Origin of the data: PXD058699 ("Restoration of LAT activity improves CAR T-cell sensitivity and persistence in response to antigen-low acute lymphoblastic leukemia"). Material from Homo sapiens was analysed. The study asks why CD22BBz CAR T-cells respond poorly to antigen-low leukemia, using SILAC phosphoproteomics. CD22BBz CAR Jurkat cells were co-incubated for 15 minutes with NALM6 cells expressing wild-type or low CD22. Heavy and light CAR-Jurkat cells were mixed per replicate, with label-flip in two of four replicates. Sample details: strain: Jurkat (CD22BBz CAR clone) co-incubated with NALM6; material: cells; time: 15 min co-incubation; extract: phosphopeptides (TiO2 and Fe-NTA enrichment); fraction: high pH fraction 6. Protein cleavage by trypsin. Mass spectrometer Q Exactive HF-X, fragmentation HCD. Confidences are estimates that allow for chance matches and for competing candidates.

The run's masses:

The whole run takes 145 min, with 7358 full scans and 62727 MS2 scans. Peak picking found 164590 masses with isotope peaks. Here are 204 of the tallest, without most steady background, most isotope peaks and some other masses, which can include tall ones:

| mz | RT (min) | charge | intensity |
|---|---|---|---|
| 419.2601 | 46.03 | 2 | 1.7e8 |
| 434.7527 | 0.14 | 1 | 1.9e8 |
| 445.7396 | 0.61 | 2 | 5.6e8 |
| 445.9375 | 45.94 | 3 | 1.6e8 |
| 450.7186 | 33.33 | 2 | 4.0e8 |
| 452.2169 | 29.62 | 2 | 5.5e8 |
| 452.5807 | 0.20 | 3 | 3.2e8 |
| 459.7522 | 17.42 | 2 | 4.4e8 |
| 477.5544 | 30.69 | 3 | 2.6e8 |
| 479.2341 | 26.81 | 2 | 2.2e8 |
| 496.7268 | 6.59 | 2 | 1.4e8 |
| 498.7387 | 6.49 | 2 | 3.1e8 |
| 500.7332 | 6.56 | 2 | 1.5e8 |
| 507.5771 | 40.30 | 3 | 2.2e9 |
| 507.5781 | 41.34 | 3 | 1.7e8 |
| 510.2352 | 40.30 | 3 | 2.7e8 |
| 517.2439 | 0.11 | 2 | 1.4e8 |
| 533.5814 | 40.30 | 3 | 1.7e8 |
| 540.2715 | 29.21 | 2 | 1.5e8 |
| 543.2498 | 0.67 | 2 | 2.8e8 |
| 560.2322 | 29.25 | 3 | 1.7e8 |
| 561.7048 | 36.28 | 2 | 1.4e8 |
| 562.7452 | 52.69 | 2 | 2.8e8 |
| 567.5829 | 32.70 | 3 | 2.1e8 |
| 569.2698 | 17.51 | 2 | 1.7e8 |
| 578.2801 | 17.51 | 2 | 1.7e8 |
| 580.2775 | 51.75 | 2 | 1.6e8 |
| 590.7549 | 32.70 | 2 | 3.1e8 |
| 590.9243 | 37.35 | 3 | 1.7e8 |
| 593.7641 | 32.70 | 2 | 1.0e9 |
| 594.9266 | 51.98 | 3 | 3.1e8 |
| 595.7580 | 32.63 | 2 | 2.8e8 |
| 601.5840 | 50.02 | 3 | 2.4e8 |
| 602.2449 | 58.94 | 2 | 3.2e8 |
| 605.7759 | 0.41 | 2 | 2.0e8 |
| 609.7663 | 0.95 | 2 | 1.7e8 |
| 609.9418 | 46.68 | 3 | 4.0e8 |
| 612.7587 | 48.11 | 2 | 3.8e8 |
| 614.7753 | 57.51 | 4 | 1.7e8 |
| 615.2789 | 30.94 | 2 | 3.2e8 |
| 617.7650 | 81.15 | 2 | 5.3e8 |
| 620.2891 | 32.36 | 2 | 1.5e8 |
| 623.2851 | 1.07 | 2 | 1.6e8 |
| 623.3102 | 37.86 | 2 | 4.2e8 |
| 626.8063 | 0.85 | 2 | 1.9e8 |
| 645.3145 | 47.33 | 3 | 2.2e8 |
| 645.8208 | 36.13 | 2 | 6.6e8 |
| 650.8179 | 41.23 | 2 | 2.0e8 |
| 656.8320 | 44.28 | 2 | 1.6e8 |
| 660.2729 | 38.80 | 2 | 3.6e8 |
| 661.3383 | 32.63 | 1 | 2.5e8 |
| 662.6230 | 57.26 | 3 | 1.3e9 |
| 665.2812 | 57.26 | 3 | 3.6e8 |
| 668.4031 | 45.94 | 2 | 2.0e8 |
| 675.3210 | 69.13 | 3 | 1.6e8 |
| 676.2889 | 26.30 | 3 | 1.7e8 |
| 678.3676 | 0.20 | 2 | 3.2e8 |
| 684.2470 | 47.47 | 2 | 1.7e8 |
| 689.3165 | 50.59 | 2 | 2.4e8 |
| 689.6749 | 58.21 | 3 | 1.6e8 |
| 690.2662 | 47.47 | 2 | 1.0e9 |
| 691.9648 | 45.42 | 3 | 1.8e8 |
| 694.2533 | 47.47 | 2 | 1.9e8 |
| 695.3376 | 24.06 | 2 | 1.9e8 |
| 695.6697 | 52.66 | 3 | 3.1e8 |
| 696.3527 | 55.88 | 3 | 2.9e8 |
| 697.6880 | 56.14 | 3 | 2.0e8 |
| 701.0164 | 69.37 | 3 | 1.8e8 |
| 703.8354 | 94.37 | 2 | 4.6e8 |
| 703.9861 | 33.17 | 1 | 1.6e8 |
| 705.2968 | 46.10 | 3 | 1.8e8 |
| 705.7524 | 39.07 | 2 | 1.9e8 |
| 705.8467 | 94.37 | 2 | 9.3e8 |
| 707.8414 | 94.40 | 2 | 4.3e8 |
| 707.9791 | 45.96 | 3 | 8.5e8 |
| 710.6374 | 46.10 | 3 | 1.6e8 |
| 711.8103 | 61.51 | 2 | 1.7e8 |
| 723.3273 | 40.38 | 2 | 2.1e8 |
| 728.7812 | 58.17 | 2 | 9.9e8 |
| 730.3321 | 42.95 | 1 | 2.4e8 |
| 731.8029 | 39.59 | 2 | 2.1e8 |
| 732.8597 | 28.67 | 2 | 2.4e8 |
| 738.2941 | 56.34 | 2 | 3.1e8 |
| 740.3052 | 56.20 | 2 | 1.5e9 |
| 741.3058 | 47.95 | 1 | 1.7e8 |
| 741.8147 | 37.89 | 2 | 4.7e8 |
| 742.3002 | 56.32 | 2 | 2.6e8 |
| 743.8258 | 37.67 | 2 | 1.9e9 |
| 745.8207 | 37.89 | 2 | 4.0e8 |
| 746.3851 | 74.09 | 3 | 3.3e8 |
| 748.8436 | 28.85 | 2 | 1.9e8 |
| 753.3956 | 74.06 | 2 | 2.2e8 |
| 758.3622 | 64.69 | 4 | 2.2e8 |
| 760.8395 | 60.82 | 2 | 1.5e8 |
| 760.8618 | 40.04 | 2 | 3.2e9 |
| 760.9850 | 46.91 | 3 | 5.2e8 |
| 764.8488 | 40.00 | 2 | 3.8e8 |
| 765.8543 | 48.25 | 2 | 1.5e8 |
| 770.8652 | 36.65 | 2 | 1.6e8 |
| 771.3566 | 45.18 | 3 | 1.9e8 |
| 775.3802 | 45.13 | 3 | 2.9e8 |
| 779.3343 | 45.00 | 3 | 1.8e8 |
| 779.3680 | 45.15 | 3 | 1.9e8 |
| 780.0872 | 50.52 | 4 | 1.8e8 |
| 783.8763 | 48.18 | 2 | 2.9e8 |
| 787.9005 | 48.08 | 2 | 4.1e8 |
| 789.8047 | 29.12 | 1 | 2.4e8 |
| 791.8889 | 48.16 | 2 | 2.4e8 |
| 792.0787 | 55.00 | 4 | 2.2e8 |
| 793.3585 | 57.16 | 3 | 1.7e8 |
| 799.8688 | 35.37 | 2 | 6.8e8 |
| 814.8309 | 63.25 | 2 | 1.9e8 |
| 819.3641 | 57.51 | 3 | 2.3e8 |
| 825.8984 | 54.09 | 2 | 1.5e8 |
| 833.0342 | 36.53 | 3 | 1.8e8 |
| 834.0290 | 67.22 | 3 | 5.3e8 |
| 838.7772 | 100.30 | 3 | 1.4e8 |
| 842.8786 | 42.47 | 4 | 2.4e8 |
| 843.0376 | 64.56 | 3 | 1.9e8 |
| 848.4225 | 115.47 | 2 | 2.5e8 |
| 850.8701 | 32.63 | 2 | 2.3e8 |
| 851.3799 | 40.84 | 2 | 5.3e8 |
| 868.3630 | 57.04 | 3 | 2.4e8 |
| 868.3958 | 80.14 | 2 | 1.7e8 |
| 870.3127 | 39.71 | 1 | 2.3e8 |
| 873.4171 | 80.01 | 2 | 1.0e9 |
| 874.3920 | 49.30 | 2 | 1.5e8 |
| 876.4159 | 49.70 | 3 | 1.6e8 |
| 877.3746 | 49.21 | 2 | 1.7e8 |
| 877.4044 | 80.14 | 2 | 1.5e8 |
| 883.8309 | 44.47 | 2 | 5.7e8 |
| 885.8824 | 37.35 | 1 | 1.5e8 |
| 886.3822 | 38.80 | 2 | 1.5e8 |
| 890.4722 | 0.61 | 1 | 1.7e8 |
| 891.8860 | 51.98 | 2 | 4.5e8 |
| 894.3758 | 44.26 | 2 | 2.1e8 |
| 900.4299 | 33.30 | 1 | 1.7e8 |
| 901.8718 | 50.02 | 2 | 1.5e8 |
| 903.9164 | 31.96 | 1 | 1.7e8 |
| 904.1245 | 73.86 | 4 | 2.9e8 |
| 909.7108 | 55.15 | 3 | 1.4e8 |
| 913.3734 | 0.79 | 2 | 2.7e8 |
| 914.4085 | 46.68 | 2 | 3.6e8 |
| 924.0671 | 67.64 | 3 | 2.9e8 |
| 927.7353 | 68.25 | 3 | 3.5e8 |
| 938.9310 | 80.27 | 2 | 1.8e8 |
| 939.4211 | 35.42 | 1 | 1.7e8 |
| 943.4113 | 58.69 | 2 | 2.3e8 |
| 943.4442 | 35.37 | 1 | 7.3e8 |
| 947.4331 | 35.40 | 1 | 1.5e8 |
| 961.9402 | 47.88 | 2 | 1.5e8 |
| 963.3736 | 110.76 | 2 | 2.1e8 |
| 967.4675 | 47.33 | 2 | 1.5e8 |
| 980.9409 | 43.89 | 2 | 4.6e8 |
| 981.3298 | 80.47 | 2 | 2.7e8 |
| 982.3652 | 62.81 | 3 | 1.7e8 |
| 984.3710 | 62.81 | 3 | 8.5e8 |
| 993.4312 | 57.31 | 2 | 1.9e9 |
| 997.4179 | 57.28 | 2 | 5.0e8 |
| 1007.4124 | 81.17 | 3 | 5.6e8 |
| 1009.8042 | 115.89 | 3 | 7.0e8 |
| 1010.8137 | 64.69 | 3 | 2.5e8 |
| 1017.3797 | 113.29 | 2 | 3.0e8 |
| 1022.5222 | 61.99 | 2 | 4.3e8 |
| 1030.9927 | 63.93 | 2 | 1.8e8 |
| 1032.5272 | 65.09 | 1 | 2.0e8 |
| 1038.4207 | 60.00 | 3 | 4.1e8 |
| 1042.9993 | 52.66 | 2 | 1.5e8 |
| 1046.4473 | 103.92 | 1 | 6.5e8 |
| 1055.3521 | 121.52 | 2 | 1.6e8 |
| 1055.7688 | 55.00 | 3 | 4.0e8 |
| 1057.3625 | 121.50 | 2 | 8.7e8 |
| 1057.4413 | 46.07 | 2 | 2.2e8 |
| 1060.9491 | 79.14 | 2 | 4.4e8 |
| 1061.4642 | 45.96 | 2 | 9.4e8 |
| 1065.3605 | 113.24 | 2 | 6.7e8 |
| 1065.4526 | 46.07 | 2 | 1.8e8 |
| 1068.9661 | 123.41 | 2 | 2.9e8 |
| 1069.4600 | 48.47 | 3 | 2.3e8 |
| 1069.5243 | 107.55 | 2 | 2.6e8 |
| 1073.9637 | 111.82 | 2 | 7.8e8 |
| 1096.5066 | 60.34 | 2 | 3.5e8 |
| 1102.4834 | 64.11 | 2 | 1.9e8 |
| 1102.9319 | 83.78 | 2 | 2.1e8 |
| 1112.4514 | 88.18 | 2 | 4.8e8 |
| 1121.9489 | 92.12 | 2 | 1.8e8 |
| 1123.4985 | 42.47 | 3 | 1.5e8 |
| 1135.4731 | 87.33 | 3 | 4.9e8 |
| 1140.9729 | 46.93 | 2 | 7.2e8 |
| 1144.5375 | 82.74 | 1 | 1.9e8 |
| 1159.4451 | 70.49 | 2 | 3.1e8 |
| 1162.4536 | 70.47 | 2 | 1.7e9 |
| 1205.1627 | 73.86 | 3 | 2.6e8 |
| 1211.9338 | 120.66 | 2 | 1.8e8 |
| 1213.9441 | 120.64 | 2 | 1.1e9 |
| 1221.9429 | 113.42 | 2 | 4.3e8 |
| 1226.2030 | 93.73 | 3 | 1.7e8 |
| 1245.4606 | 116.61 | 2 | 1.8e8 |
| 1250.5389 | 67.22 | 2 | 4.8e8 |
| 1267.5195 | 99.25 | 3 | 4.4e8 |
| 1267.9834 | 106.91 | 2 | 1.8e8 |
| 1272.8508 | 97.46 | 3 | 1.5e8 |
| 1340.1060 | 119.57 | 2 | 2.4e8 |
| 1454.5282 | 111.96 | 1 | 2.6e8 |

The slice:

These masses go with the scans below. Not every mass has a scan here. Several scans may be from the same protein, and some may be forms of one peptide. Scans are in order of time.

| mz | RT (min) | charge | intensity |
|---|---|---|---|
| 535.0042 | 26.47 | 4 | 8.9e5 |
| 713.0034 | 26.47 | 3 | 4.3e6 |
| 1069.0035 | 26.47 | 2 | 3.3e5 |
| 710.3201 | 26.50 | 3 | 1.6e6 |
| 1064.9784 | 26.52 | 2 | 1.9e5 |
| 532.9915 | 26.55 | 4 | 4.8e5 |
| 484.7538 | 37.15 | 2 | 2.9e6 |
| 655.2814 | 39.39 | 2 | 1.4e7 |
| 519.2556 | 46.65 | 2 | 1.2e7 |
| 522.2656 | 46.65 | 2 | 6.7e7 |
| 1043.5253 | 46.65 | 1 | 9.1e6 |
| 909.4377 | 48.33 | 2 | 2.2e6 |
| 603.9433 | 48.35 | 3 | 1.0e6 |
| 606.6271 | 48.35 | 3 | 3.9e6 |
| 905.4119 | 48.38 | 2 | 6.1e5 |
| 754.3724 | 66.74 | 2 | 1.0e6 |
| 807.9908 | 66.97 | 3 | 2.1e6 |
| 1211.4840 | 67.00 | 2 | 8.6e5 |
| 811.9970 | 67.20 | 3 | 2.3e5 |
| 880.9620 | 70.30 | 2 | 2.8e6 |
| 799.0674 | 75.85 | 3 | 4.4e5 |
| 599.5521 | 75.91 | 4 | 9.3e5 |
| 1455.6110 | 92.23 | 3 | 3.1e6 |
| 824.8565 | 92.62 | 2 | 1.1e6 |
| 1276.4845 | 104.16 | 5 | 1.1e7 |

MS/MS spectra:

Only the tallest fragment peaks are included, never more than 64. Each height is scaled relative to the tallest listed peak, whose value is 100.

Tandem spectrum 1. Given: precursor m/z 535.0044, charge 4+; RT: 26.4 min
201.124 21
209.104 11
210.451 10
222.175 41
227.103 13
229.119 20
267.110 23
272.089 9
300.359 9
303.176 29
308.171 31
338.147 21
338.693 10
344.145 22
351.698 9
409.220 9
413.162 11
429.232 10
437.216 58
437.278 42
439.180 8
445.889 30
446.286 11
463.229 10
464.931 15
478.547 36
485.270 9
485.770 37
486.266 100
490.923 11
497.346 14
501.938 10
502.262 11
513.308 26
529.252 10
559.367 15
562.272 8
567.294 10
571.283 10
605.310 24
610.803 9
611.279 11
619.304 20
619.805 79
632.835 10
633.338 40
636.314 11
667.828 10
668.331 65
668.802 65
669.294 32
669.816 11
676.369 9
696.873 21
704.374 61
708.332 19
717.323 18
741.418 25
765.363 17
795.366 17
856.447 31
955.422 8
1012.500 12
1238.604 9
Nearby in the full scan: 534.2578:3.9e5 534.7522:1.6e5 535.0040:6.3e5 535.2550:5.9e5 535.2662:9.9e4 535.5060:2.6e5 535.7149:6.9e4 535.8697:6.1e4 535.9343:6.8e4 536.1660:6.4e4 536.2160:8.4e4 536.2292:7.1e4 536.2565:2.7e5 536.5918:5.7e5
Peak identities:
* 222.18 = y2
* 308.17 = b3
* 338.15 = internal AHE
* 409.22 = a4
* 437.22 = b4
* 439.18 = internal PPED
* 463.23 = internal HEPV
* 478.55 = y12^3
* 567.29 = y5
* 571.28 = y10-H3PO4^2
* 619.81 = y11-H3PO4^2
* 633.34 = b6
* 636.31 = y6-H3PO4
* 668.33 = y12-H3PO4^2
* 668.80 = y11^2
* 704.37 = b7
* 717.32 = y12^2
* 765.36 = y7-H3PO4
* 1012.50 = y9-H3PO4
* 1238.60 = y11-H3PO4
Peptide call: VAHEPVAPPEDK(+4.03)ES(+79.97)ESEAK(+4.03)
Assignment confidence: high, 85%
Next best: VAHEPVAPPEDK(+4.03)ESES(+79.97)EAK(+4.03) (very low, 15%)
Positional isomers that this scan does not fully resolve.
Source protein: Phosphatidate cytidylyltransferase 2 (CDS2, O95674)

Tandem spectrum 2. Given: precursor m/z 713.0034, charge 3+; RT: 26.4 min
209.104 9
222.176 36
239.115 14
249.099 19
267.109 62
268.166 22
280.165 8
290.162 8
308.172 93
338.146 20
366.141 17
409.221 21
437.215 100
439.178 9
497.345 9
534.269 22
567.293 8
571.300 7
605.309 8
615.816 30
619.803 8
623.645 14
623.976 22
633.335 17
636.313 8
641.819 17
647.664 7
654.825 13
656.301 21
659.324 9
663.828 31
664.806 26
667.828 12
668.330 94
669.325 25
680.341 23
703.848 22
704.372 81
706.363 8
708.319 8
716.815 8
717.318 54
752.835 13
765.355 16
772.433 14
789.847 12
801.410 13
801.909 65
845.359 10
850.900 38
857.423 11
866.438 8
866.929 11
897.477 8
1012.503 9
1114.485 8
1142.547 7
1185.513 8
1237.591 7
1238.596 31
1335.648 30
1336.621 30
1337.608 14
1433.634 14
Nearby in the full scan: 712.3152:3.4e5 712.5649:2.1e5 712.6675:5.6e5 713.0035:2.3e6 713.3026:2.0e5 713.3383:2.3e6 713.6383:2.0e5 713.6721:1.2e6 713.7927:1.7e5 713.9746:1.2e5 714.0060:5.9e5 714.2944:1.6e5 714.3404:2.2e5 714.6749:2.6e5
Same neutral mass as scan 1, in a different charge state and at about the same time. Recurring here: scan 1's b3, b4, b6, b7, y2, y5 and y12^2.
Peak identities:
* 209.10 = internal AH
* 222.18 = y2
* 239.12 = internal HE-CO
* 249.10 = internal HE-H2O
* 267.11 = internal HE
* 268.17 = internal PVA
* 290.16 = b3-H2O
* 308.17 = b3
* 338.15 = internal AHE
* 409.22 = a4
* 437.22 = b4
* 534.27 = b5
* 567.29 = y5
* 571.30 = internal PPEDK(+4.03)
* 619.80 = y11-H3PO4^2
* 633.34 = b6
* 636.31 = y6-H3PO4
* 656.30 = y17^3
* 668.33 = y12-H3PO4^2
* 680.34 = p-H3PO4^3
* 703.85 = y13-H3PO4^2
* 704.37 = b7
* 708.32 = y12-H2O^2
* 717.32 = y12^2
* 752.84 = y13^2
* 765.36 = y7-H3PO4
* 801.91 = y15-H3PO4^2
* 850.90 = y15^2
* 866.44 = y16-H3PO4^2
* 897.48 = y8-H3PO4
* 1012.50 = y9-H3PO4
* 1142.55 = b11
* 1238.60 = y11-H3PO4
* 1335.65 = y12-H3PO4
* 1433.63 = y12
Peptide call: VAHEPVAPPEDK(+4.03)ES(+79.97)ESEAK(+4.03)
Assignment confidence: high, 95%
Next best: none found
Source protein: Phosphatidate cytidylyltransferase 2 (CDS2, O95674)

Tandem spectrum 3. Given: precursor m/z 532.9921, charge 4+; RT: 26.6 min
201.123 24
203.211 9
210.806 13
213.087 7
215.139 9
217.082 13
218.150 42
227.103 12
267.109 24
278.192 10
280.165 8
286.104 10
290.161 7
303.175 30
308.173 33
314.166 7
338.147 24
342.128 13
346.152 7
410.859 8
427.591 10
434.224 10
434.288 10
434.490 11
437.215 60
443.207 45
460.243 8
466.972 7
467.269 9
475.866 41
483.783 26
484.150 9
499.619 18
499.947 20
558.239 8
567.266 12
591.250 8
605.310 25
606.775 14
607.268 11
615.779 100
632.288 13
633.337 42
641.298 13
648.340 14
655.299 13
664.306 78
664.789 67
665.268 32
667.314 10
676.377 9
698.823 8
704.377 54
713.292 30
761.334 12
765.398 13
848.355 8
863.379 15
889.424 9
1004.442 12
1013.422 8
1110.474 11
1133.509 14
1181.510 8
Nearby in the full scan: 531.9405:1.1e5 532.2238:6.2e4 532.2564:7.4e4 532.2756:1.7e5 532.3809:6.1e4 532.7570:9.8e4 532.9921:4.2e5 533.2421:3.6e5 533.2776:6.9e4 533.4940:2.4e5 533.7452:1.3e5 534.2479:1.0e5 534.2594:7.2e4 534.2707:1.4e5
Compared with scan 2, the neutral mass is about 8.05 Da lighter. Shared peaks include that scan's b3, b4, b6 and b7. Shifted by that mass, divided by the ion's charge: scan 2's y12^2 to 713.29.
Peak identities:
* 201.12 = y2-NH3
* 217.08 = internal ES
* 218.15 = y2
* 227.10 = internal EP
* 267.11 = internal HE
* 290.16 = b3-H2O
* 308.17 = b3
* 338.15 = internal AHE
* 342.13 = internal PED
* 434.22 = y4
* 437.22 = b4
* 475.87 = y12^3
* 615.78 = y11-H3PO4^2
* 632.29 = y6-H3PO4
* 633.34 = b6
* 664.31 = y12-H3PO4^2
* 676.38 = a7
* 704.38 = b7
* 713.29 = y12^2
* 761.33 = y7-H3PO4
* 889.42 = y8-H3PO4
* 1133.51 = y10-H3PO4
Peptide call: VAHEPVAPPEDKES(+79.97)ESEAK
Assignment confidence: high, 90%
Next best: VAHEPVAPPEDKESES(+79.97)EAK (very low, 10%)
Positional isomers that this scan does not fully resolve.
Source protein: Phosphatidate cytidylyltransferase 2 (CDS2, O95674)

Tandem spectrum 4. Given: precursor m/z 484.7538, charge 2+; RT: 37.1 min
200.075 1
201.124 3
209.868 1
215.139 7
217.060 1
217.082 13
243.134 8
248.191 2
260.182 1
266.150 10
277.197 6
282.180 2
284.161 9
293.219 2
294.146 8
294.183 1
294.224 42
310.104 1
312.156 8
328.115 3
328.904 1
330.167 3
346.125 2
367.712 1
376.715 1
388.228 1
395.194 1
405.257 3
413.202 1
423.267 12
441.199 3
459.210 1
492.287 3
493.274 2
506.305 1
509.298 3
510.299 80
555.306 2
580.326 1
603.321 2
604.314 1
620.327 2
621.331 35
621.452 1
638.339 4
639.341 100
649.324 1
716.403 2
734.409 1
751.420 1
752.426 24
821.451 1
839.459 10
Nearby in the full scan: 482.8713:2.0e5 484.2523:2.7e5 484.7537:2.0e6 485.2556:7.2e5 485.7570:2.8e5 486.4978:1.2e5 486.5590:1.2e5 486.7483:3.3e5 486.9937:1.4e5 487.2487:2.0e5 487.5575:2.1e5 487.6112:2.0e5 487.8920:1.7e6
Peak identities:
* 201.12 = internal SI
* 215.14 = internal IE-CO
* 217.08 = b2
* 243.13 = internal IE
* 277.20 = y2-NH3
* 294.22 = y2
* 312.16 = b3-H2O
* 328.12 = internal ESE-H2O
* 330.17 = b3
* 346.13 = internal ESE
* 367.71 = y6-H2O^2
* 376.72 = y6^2
* 405.26 = y3-H2O
* 423.27 = y3
* 441.20 = b4-H2O
* 459.21 = b4
* 492.29 = y4-H2O
* 493.27 = y4-NH3
* 510.30 = y4
* 621.33 = y5-H2O
* 639.34 = y5
* 734.41 = y6-H2O
* 752.43 = y6
* 821.45 = y7-H2O
* 839.46 = y7
Peptide call: ESIESEIR(+6.02)
Assignment confidence: very high, 99%
Next best: none found
Source protein: Transitional endoplasmic reticulum ATPase (VCP, P55072)

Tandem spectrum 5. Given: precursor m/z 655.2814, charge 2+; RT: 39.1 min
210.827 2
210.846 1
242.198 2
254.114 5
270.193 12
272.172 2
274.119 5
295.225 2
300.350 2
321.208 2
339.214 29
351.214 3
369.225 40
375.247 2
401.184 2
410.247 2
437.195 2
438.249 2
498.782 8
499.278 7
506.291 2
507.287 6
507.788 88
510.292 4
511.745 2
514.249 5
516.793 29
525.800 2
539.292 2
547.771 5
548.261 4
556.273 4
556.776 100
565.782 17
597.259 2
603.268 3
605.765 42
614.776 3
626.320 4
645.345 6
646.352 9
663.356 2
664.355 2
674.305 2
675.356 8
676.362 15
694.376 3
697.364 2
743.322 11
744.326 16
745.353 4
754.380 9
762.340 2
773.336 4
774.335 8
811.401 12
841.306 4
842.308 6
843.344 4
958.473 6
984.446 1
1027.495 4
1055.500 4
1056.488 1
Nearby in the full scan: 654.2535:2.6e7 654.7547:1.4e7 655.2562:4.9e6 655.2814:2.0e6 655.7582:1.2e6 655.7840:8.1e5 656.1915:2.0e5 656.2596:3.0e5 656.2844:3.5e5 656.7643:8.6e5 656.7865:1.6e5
Peak identities:
* 254.11 = b3-H3PO4
* 339.21 = y3
* 401.18 = b4-H3PO4
* 410.25 = y4
* 514.25 = y11-H3PO4^2
* 539.29 = y5
* 626.32 = y6
* 697.36 = y7
* 754.38 = y8
* 811.40 = y9
* 958.47 = y10
* 1027.50 = y11-H3PO4
Peptide call: SPS(+79.97)FGGASEASAR(+6.02)
Assignment confidence: low, 45%
Next best: S(+79.97)PSFGGASEASAR(+6.02) (low, 45%)
Positional isomers that this scan does not fully resolve.
Source protein: Trafficking protein particle complex subunit 12 (TRAPPC12, Q8WVT3)

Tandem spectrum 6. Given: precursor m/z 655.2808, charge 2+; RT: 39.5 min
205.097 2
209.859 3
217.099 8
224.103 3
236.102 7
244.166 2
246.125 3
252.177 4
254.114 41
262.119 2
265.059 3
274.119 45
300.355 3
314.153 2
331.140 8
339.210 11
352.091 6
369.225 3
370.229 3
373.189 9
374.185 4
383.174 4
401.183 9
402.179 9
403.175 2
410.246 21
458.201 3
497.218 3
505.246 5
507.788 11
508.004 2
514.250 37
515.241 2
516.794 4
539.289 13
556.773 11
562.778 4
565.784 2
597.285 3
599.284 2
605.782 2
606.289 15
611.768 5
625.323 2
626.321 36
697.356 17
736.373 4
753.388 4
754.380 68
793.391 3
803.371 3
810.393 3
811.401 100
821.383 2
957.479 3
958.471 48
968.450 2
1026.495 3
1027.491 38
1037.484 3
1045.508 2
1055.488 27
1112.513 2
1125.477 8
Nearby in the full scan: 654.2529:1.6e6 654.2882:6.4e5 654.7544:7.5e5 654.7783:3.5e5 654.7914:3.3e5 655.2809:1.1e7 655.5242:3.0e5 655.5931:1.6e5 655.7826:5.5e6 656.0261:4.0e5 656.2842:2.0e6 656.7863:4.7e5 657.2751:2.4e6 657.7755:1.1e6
Peak identities:
* 205.10 = internal FG
* 252.18 = y2
* 254.11 = b3-H3PO4
* 262.12 = internal FGG
* 265.06 = internal PS(+79.97)
* 339.21 = y3
* 352.09 = b3
* 401.18 = b4-H3PO4
* 410.25 = y4
* 458.20 = b5-H3PO4
* 514.25 = y11-H3PO4^2
* 539.29 = y5
* 562.78 = y12-H3PO4^2
* 606.29 = p-H3PO4^2
* 611.77 = y12^2
* 626.32 = y6
* 697.36 = y7
* 736.37 = y8-H2O
* 754.38 = y8
* 793.39 = y9-H2O
* 811.40 = y9
* 958.47 = y10
* 1027.49 = y11-H3PO4
* 1125.48 = y11
Peptide call: SPS(+79.97)FGGASEASAR(+6.02)
Assignment confidence: very high, 99%
Next best: none found
Source protein: Trafficking protein particle complex subunit 12 (TRAPPC12, Q8WVT3)

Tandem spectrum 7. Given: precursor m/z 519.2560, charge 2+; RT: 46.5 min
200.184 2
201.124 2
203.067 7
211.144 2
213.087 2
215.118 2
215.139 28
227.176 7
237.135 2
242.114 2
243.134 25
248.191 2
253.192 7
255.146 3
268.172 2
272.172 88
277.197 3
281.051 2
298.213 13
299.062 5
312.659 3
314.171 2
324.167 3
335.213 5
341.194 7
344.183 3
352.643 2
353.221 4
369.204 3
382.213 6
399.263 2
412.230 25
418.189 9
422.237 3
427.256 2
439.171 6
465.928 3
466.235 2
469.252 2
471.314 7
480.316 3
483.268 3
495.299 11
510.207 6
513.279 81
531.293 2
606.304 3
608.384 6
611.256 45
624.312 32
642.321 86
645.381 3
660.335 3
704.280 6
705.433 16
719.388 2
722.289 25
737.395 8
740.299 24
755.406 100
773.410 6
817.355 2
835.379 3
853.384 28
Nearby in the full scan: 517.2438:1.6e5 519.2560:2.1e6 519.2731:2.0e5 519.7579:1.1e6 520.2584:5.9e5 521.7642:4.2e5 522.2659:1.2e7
Peak identities:
* 215.14 = internal LE-CO
* 227.18 = internal LL
* 243.13 = internal LE
* 255.15 = y2-NH3
* 272.17 = y2
* 298.21 = b3
* 341.19 = y3-H3PO4
* 344.18 = internal LET
* 399.26 = a4
* 412.23 = y4-H3PO4
* 418.19 = y7-H2O^2
* 427.26 = b4
* 439.17 = y3
* 510.21 = y4
* 513.28 = y5-H3PO4
* 611.26 = y5
* 642.32 = y6-H3PO4
* 722.29 = y6-H2O
* 740.30 = y6
* 755.41 = y7-H3PO4
* 835.38 = y7-H2O
* 853.38 = y7
Peptide call: ALLETAS(+79.97)PR
Assignment confidence: very high, 99%
Next best: none found
Source protein: Centromere protein T (CENPT, Q96BT3)

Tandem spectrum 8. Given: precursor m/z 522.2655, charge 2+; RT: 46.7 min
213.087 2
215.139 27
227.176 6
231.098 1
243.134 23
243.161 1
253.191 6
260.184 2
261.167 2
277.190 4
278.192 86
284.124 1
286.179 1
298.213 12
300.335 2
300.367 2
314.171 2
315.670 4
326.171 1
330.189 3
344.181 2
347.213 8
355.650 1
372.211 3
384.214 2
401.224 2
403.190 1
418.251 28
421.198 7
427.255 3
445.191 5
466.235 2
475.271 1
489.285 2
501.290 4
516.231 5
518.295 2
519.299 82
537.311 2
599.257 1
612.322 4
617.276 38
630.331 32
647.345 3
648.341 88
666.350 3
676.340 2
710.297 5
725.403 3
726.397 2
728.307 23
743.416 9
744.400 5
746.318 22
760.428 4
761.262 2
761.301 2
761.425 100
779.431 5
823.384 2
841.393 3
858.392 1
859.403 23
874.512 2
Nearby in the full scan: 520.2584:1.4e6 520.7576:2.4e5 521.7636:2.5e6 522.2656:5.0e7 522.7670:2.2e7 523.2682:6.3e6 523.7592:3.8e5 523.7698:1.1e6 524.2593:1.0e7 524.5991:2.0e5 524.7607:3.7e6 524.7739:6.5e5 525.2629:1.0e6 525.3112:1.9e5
Compared with scan 7, this peptide measures about 6.02 Da heavier. The peaks in common include scan 7's b3 and b4. Moved by the same mass: that scan's y2 to 278.19, y3 to 445.19, y4 to 516.23, y5 to 617.28, y6 to 746.32.
Peak identities:
* 213.09 = internal ET-H2O
* 215.14 = internal LE-CO
* 227.18 = internal LL
* 231.10 = internal ET
* 243.13 = internal LE
* 260.18 = y2-H2O
* 261.17 = y2-NH3
* 278.19 = y2
* 298.21 = b3
* 326.17 = internal LET-H2O
* 344.18 = internal LET
* 347.21 = y3-H3PO4
* 418.25 = y4-H3PO4
* 421.20 = y7-H2O^2
* 427.26 = b4
* 445.19 = y3
* 516.23 = y4
* 519.30 = y5-H3PO4
* 617.28 = y5
* 648.34 = y6-H3PO4
* 728.31 = y6-H2O
* 746.32 = y6
* 761.43 = y7-H3PO4
* 841.39 = y7-H2O
* 859.40 = y7
* 874.51 = y8-H3PO4
Peptide call: ALLETAS(+79.97)PR(+6.02)
Assignment confidence: very high, 99%
Next best: none found
Source protein: Centromere protein T (CENPT, Q96BT3)

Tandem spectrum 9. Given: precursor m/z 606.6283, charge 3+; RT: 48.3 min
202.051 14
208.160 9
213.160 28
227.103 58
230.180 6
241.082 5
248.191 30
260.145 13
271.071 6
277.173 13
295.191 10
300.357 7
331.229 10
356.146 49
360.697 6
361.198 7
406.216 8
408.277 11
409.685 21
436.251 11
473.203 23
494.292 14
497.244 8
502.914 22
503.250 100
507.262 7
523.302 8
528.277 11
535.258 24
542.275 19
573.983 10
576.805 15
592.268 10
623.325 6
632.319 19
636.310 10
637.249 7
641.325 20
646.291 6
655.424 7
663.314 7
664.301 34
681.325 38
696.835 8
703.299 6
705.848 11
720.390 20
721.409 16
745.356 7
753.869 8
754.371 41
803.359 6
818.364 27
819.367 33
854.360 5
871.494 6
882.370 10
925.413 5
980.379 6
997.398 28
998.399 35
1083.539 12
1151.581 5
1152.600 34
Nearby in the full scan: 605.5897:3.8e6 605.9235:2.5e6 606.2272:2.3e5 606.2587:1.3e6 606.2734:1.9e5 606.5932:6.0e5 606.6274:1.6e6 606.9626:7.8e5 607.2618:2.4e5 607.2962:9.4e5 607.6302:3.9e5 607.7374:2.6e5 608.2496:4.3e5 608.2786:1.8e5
Peak identities:
* 208.16 = y2
* 213.16 = b2
* 295.19 = y3
* 356.15 = internal PEE
* 408.28 = y4
* 436.25 = y8^2
* 523.30 = y5
* 528.28 = y10-H3PO4^2
* 576.81 = y11-H3PO4^2
* 641.33 = y12-H3PO4^2
* 655.42 = y6
* 705.85 = y13-H3PO4^2
* 754.37 = y14-H3PO4^2
* 803.36 = y14^2
* 871.49 = y8
* 1152.60 = y11-H3PO4
Peptide call: IVPEEPS(+79.97)DSEK(+4.03)DLSGK(+4.03)
Assignment confidence: very high, 98%
Next best: none found
Source protein: Protein phosphatase 1 regulatory subunit 15B (PPP1R15B, Q5SWA1)

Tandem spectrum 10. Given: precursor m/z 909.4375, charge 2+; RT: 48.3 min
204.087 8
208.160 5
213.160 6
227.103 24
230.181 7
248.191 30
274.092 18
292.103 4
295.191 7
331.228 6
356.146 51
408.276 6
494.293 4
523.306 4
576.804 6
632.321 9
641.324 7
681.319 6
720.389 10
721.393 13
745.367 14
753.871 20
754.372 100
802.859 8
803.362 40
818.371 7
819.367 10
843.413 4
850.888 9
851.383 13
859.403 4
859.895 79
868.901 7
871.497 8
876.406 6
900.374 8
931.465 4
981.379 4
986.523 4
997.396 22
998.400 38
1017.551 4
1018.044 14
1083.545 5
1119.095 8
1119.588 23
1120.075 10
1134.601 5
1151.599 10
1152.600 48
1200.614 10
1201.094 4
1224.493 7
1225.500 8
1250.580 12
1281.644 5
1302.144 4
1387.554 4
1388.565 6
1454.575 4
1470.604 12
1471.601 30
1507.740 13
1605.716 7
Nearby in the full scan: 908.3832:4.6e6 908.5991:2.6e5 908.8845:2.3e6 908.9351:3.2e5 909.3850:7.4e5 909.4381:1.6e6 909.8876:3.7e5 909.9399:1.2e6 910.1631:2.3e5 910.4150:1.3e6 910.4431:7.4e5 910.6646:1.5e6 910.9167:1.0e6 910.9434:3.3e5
The same neutral mass as scan 9, in a different charge state and at about the same time. Recurring here: that scan's b2, y2, y3, y4, y5, y8 and y14^2.
Peak identities:
* 208.16 = y2
* 213.16 = b2
* 295.19 = y3
* 356.15 = internal PEE
* 408.28 = y4
* 523.31 = y5
* 576.80 = y11-H3PO4^2
* 641.32 = y12-H3PO4^2
* 754.37 = y14-H3PO4^2
* 803.36 = y14^2
* 871.50 = y8
* 986.52 = y9
* 1152.60 = y11-H3PO4
* 1250.58 = y11
* 1281.64 = y12-H3PO4
* 1507.74 = y14-H3PO4
* 1605.72 = y14
Peptide call: IVPEEPS(+79.97)DSEK(+4.03)DLSGK(+4.03)
Assignment confidence: very high, 99%
Next best: none found
Source protein: Protein phosphatase 1 regulatory subunit 15B (PPP1R15B, Q5SWA1)

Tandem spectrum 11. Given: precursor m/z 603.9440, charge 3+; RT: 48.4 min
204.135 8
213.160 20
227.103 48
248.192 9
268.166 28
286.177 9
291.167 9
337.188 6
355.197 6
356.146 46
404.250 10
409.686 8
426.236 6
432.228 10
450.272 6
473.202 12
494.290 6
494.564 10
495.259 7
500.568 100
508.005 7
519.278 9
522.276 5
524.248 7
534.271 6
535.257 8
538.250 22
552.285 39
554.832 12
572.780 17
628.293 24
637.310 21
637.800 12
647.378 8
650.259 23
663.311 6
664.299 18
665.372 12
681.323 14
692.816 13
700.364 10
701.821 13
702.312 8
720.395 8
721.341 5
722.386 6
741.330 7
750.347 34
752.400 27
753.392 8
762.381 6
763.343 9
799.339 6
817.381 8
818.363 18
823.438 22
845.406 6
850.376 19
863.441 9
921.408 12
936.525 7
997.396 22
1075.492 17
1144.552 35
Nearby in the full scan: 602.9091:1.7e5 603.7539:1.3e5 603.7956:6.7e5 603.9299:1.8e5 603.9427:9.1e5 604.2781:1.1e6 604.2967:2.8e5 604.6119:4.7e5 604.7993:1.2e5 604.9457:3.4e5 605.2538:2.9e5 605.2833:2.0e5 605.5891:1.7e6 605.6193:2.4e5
Compared with scan 10, the neutral mass is about 8.05 Da lighter. The peaks in common include that scan's b2. Moved by the same mass, divided by the ion's charge: scan 10's y8 to 863.44, y14^2 to 799.34.
Peak identities:
* 204.14 = y2
* 213.16 = b2
* 291.17 = y3
* 356.15 = internal PEE
* 404.25 = y4
* 432.23 = y8^2
* 519.28 = y5
* 524.25 = y10-H3PO4^2
* 572.78 = y11-H3PO4^2
* 647.38 = y6
* 701.82 = y13-H3PO4^2
* 750.35 = y14-H3PO4^2
* 799.34 = y14^2
* 863.44 = y8
* 1144.55 = y11-H3PO4
Peptide call: IVPEEPS(+79.97)DSEKDLSGK
Assignment confidence: very high, 98%
Next best: none found
Source protein: Protein phosphatase 1 regulatory subunit 15B (PPP1R15B, Q5SWA1)

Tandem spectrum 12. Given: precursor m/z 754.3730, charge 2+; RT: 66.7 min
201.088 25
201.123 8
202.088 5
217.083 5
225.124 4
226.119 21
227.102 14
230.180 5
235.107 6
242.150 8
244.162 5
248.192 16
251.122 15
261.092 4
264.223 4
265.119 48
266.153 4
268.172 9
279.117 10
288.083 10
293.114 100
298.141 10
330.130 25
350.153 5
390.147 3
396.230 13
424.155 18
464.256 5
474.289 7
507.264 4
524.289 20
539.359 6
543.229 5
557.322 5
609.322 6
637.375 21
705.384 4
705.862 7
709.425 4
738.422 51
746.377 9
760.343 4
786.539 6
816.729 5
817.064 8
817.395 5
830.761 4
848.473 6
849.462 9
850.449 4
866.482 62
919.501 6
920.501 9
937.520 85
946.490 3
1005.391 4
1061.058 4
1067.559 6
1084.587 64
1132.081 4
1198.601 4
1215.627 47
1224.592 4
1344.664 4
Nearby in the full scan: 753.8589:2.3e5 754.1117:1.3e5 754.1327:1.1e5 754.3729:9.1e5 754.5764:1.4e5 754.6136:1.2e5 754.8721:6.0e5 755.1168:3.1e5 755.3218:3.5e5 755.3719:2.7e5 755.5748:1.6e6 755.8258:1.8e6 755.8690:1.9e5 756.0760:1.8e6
Peak identities:
* 242.15 = internal LQ
* 251.12 = internal MF-CO
* 261.09 = internal EM
* 265.12 = a2
* 268.17 = y2
* 279.12 = internal MF
* 293.11 = b2
* 350.15 = internal MFA
* 396.23 = y3
* 424.16 = b3
* 507.26 = y4-NH3
* 524.29 = y4
* 637.38 = y5
* 738.42 = y6
* 848.47 = y7-H2O
* 849.46 = y7-NH3
* 866.48 = y7
* 919.50 = y8-H2O
* 937.52 = y8
* 1067.56 = y9-NH3
* 1084.59 = y9
* 1198.60 = y10-NH3
* 1215.63 = y10
* 1344.66 = y11
Peptide call: YEMFAQTLQQSR(+6.02)
Assignment confidence: very high, 99%
Next best: none found
Source protein: Transitional endoplasmic reticulum ATPase (VCP, P55072)

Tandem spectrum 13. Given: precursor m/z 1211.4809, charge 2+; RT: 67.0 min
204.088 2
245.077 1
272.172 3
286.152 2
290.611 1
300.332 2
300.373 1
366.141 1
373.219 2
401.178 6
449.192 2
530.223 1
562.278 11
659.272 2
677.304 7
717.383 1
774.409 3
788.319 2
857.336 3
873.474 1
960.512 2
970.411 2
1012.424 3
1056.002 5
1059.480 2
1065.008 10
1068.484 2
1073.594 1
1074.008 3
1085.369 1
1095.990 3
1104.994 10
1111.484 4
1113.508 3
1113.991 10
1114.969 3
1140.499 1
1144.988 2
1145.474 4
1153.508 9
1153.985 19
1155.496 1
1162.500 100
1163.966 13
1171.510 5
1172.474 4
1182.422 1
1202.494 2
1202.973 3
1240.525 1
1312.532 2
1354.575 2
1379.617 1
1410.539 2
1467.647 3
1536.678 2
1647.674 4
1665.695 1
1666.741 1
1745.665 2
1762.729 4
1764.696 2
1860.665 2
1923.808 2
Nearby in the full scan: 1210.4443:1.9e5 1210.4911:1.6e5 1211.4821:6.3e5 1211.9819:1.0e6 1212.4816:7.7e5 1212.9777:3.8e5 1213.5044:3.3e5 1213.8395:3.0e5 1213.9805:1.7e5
Peak identities:
* 245.08 = internal ED
* 286.15 = b2
* 401.18 = b3
* 449.19 = y4
* 530.22 = b4
* 562.28 = y5
* 659.27 = b5
* 677.30 = y6
* 788.32 = b6
* 857.34 = b7-H3PO4
* 970.41 = b8-H3PO4
* 1012.42 = y9
* 1111.48 = y10
* 1162.50 = p-H3PO4^2
* 1182.42 = b9
* 1202.49 = p-H2O^2
* 1202.97 = p-NH3^2
* 1240.53 = y11
* 1354.58 = y12
* 1410.54 = b11
* 1467.65 = y13
* 1536.68 = y14-H3PO4
* 1647.67 = b14-H3PO4
* 1665.70 = y15-H3PO4
* 1745.67 = b14
* 1762.73 = b15-H3PO4
* 1860.67 = b15
* 1923.81 = y17-H3PO4
Peptide call: REDEEES(+79.97)LNEVGYDDIGGC(+57.02)R
Assignment confidence: very high, 99%
Next best: none found
Source protein: Transitional endoplasmic reticulum ATPase (VCP, P55072)

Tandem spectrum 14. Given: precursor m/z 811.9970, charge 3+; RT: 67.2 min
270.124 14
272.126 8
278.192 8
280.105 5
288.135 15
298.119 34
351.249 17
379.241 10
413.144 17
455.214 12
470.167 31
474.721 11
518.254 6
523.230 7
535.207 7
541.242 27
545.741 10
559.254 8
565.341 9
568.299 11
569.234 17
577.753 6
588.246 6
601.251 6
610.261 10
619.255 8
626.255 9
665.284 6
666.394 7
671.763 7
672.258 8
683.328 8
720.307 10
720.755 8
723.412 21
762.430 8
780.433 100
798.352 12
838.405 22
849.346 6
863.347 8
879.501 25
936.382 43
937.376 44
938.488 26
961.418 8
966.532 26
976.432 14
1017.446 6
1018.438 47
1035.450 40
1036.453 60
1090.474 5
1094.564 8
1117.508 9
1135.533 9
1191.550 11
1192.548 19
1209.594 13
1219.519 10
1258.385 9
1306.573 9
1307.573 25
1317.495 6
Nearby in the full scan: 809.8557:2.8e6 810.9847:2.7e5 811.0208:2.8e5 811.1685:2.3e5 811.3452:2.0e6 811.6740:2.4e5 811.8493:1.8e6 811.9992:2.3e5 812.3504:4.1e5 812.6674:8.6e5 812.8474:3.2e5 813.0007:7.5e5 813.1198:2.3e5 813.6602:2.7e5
Peak identities:
* 455.21 = y4
* 545.74 = b9-H3PO4^2
* 559.25 = y10^2
* 568.30 = y5
* 610.26 = b10-H3PO4^2
* 665.28 = b5
* 683.33 = y6
* 798.35 = y7
* 863.35 = b7-H3PO4
* 961.42 = y8
* 976.43 = b8-H3PO4
* 1018.44 = y9
* 1090.47 = b9-H3PO4
* 1117.51 = y10
* 1219.52 = b10-H3PO4
* 1317.50 = b10
Peptide call: R(+6.02)EDEEES(+79.97)LNEVGYDDIGGC(+57.02)R(+6.02)
Assignment confidence: high, 90%
Next best: none found
Source protein: Transitional endoplasmic reticulum ATPase (VCP, P55072)

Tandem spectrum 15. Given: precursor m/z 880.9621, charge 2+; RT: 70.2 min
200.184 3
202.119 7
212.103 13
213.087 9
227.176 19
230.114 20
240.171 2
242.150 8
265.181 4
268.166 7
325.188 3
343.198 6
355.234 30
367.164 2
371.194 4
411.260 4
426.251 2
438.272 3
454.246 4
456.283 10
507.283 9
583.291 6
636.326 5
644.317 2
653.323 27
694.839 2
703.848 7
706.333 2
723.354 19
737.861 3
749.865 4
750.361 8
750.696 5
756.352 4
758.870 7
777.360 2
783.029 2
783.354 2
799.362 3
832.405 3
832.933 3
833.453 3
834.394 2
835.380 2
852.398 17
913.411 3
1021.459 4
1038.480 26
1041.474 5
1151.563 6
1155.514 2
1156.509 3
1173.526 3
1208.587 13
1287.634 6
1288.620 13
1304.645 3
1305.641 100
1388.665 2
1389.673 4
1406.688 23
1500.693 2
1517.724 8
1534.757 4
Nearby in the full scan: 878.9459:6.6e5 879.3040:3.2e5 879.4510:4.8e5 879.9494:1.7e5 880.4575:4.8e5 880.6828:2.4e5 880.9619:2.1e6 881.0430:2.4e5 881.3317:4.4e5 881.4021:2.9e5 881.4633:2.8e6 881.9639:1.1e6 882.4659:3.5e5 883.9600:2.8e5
Peak identities:
* 202.12 = internal QT-CO
* 212.10 = internal QT-H2O
* 227.18 = b2
* 230.11 = internal QT
* 242.15 = internal IQ
* 265.18 = y2
* 268.17 = internal PGL
* 325.19 = internal IQT-H2O
* 343.20 = internal IQT
* 355.23 = b3
* 438.27 = b4-H2O
* 454.25 = internal PGLW
* 456.28 = b4
* 507.28 = y4
* 583.29 = internal PGLWE
* 636.33 = y5
* 644.32 = y11-H2O^2
* 653.32 = y11^2
* 694.84 = y12-H2O^2
* 703.85 = y12^2
* 706.33 = y6-NH3
* 723.35 = y6
* 758.87 = y13-H2O^2
* 834.39 = y7-H2O
* 835.38 = y7-NH3
* 852.40 = y7
* 1021.46 = y8-NH3
* 1038.48 = y8
* 1151.56 = y9
* 1208.59 = y10
* 1287.63 = y11-H2O
* 1288.62 = y11-NH3
* 1305.64 = y11
* 1388.67 = y12-H2O
* 1389.67 = y12-NH3
* 1406.69 = y12
* 1517.72 = y13-NH3
* 1534.76 = y13
Peptide call: IIQTPGLWESENQNK(+4.03)
Assignment confidence: very high, 99%
Next best: none found
Source protein: Ras-related protein Rab-18 (RAB18, Q9NP72)

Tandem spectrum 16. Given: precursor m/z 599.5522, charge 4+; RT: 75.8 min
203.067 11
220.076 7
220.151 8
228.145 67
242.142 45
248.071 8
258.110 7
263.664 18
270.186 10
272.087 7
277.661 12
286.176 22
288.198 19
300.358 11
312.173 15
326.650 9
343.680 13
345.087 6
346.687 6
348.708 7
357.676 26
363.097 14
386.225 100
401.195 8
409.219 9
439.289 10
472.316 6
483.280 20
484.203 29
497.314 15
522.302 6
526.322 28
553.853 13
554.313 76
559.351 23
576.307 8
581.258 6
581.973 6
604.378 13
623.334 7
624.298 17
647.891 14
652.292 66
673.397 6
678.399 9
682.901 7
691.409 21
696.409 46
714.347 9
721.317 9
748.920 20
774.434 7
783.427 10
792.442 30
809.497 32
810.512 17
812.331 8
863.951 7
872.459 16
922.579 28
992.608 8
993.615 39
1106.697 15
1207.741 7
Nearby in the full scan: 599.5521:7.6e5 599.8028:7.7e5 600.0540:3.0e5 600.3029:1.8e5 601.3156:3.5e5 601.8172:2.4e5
Peak identities:
* 203.07 = internal SD
* 220.08 = internal C(+57.02)S-CO
* 220.15 = b2
* 242.14 = b5-H3PO4^2
* 248.07 = internal C(+57.02)S
* 270.19 = y2-H2O
* 277.66 = b6-H3PO4^2
* 286.18 = internal TLA
* 288.20 = y2
* 326.65 = b6^2
* 345.09 = internal C(+57.02)SD-H2O
* 348.71 = y6^2
* 357.68 = b7-H3PO4^2
* 363.10 = internal C(+57.02)SD
* 386.23 = b4-H3PO4
* 401.20 = b8-H3PO4^2
* 409.22 = internal IHSA
* 472.32 = y4
* 483.28 = b5-H3PO4
* 484.20 = b4
* 497.31 = y9^2
* 553.85 = y10^2
* 554.31 = b6-H3PO4
* 559.35 = y5
* 581.26 = b5
* 581.97 = y16^3
* 604.38 = y11^2
* 624.30 = a6
* 647.89 = y12^2
* 652.29 = b6
* 678.40 = y6-H2O
* 682.90 = y13-NH3^2
* 691.41 = y13^2
* 696.41 = y6
* 714.35 = b7-H3PO4
* 748.92 = y14^2
* 783.43 = y15-H2O^2
* 792.44 = y15^2
* 809.50 = y7
* 812.33 = b7
* 863.95 = y16-NH3^2
* 872.46 = y16^2
* 922.58 = y8
* 993.62 = y9
* 1106.70 = y10
* 1207.74 = y11
Peptide call: R(+6.02)GPS(+79.97)PAC(+57.02)SDSSTLALIHSALHK(+4.03)
Assignment confidence: very high, 99%
Next best: none found
Source protein: Rootletin (CROCC, Q5TZA2)

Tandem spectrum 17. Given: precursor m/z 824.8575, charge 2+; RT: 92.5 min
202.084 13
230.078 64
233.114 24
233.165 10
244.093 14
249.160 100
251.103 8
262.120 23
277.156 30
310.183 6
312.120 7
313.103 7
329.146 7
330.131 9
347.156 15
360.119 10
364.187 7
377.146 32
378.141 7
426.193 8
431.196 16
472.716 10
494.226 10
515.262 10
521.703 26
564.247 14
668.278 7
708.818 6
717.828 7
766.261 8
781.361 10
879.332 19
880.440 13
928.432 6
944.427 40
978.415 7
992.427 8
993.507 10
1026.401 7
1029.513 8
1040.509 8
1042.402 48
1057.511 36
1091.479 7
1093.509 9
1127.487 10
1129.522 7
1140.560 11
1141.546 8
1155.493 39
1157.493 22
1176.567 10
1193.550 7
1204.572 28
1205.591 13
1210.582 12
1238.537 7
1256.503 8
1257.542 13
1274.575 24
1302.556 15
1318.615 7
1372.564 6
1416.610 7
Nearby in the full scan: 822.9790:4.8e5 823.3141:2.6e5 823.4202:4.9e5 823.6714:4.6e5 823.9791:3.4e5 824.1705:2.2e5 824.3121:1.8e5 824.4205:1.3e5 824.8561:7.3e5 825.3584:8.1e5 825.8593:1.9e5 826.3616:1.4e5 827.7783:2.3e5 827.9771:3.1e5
Peak identities:
* 202.08 = internal ND-CO
* 230.08 = internal ND
* 233.11 = y2
* 249.16 = a2
* 262.12 = internal FN
* 277.16 = b2
* 329.15 = y3-H2O
* 330.13 = y3-NH3
* 347.16 = y3
* 364.19 = b3
* 377.15 = internal FND
* 472.72 = b8-H3PO4^2
* 494.23 = y4
* 521.70 = b8^2
* 944.43 = b8-H3PO4
* 1040.51 = y9-H3PO4
* 1042.40 = b8
* 1057.51 = b9-H3PO4
* 1127.49 = a9
* 1155.49 = b9
* 1204.57 = b10-H3PO4
* 1274.58 = y11-H3PO4
* 1302.56 = b10
* 1318.62 = b11-H3PO4
* 1372.56 = y11
* 1416.61 = b11
Peptide call: YLSM(+15.99)S(+79.97)R(+6.02)SDIFNDV
Assignment confidence: low, 55%
Next best: YLSM(+15.99)SR(+6.02)S(+79.97)DIFNDV (low, 45%)
Positional isomers that this scan does not fully resolve.
Source protein: G-protein coupled receptor-associated protein LMBRD2 (LMBRD2, Q68DH5)

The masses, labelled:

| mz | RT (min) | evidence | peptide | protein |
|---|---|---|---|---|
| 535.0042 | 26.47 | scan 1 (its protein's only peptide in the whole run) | VAHEPVAPPEDK(+4.03)ES(+79.97)ESEAK(+4.03) (site uncertain) | CDS2 (rests on one peptide) |
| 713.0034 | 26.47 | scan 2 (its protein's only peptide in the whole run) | VAHEPVAPPEDK(+4.03)ES(+79.97)ESEAK(+4.03) | CDS2 (rests on one peptide) |
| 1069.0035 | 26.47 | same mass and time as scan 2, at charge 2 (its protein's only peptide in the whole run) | VAHEPVAPPEDK(+4.03)ES(+79.97)ESEAK(+4.03) | CDS2 (rests on one peptide) |
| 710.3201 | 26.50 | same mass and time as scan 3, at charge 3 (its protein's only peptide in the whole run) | VAHEPVAPPEDKES(+79.97)ESEAK (site uncertain) | CDS2 (rests on one peptide) |
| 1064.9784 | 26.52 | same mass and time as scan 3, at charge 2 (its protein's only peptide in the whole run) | VAHEPVAPPEDKES(+79.97)ESEAK (site uncertain) | CDS2 (rests on one peptide) |
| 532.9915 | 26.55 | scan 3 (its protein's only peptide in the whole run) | VAHEPVAPPEDKES(+79.97)ESEAK (site uncertain) | CDS2 (rests on one peptide) |
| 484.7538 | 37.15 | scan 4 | ESIESEIR(+6.02) | VCP |
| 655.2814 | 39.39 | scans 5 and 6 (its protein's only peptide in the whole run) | SPS(+79.97)FGGASEASAR(+6.02) | TRAPPC12 (rests on one peptide) |
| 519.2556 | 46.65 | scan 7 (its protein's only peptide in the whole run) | ALLETAS(+79.97)PR | CENPT (rests on one peptide) |
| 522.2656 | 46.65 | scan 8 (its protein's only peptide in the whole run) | ALLETAS(+79.97)PR(+6.02) | CENPT (rests on one peptide) |
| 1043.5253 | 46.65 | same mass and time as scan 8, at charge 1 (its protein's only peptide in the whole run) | ALLETAS(+79.97)PR(+6.02) | CENPT (rests on one peptide) |
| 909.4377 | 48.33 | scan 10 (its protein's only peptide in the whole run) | IVPEEPS(+79.97)DSEK(+4.03)DLSGK(+4.03) | PPP1R15B (rests on one peptide) |
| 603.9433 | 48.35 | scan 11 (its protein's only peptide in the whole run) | IVPEEPS(+79.97)DSEKDLSGK | PPP1R15B (rests on one peptide) |
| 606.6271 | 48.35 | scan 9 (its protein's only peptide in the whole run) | IVPEEPS(+79.97)DSEK(+4.03)DLSGK(+4.03) | PPP1R15B (rests on one peptide) |
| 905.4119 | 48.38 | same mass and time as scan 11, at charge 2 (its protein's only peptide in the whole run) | IVPEEPS(+79.97)DSEKDLSGK | PPP1R15B (rests on one peptide) |
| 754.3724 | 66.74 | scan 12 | YEMFAQTLQQSR(+6.02) | VCP |
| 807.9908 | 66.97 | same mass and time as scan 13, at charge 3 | REDEEES(+79.97)LNEVGYDDIGGC(+57.02)R | VCP |
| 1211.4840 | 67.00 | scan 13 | REDEEES(+79.97)LNEVGYDDIGGC(+57.02)R | VCP |
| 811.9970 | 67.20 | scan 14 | R(+6.02)EDEEES(+79.97)LNEVGYDDIGGC(+57.02)R(+6.02) | VCP |
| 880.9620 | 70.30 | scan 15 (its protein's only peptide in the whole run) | IIQTPGLWESENQNK(+4.03) | RAB18 (rests on one peptide) |
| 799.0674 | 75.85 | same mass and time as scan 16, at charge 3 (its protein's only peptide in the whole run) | R(+6.02)GPS(+79.97)PAC(+57.02)SDSSTLALIHSALHK(+4.03) | CROCC (rests on one peptide) |
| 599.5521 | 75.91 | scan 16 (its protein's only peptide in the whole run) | R(+6.02)GPS(+79.97)PAC(+57.02)SDSSTLALIHSALHK(+4.03) | CROCC (rests on one peptide) |
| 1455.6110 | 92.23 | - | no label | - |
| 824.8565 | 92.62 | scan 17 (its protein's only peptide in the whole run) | YLSM(+15.99)S(+79.97)R(+6.02)SDIFNDV (site uncertain) | LMBRD2 (rests on one peptide) |
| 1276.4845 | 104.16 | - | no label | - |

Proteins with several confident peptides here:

- Scans 4, 12, 13 and 14: 3 peptides of Transitional endoplasmic reticulum ATPase (VCP, P55072). These scans cover residues 191-210, 701-708 and 755-766 of its 806 residues.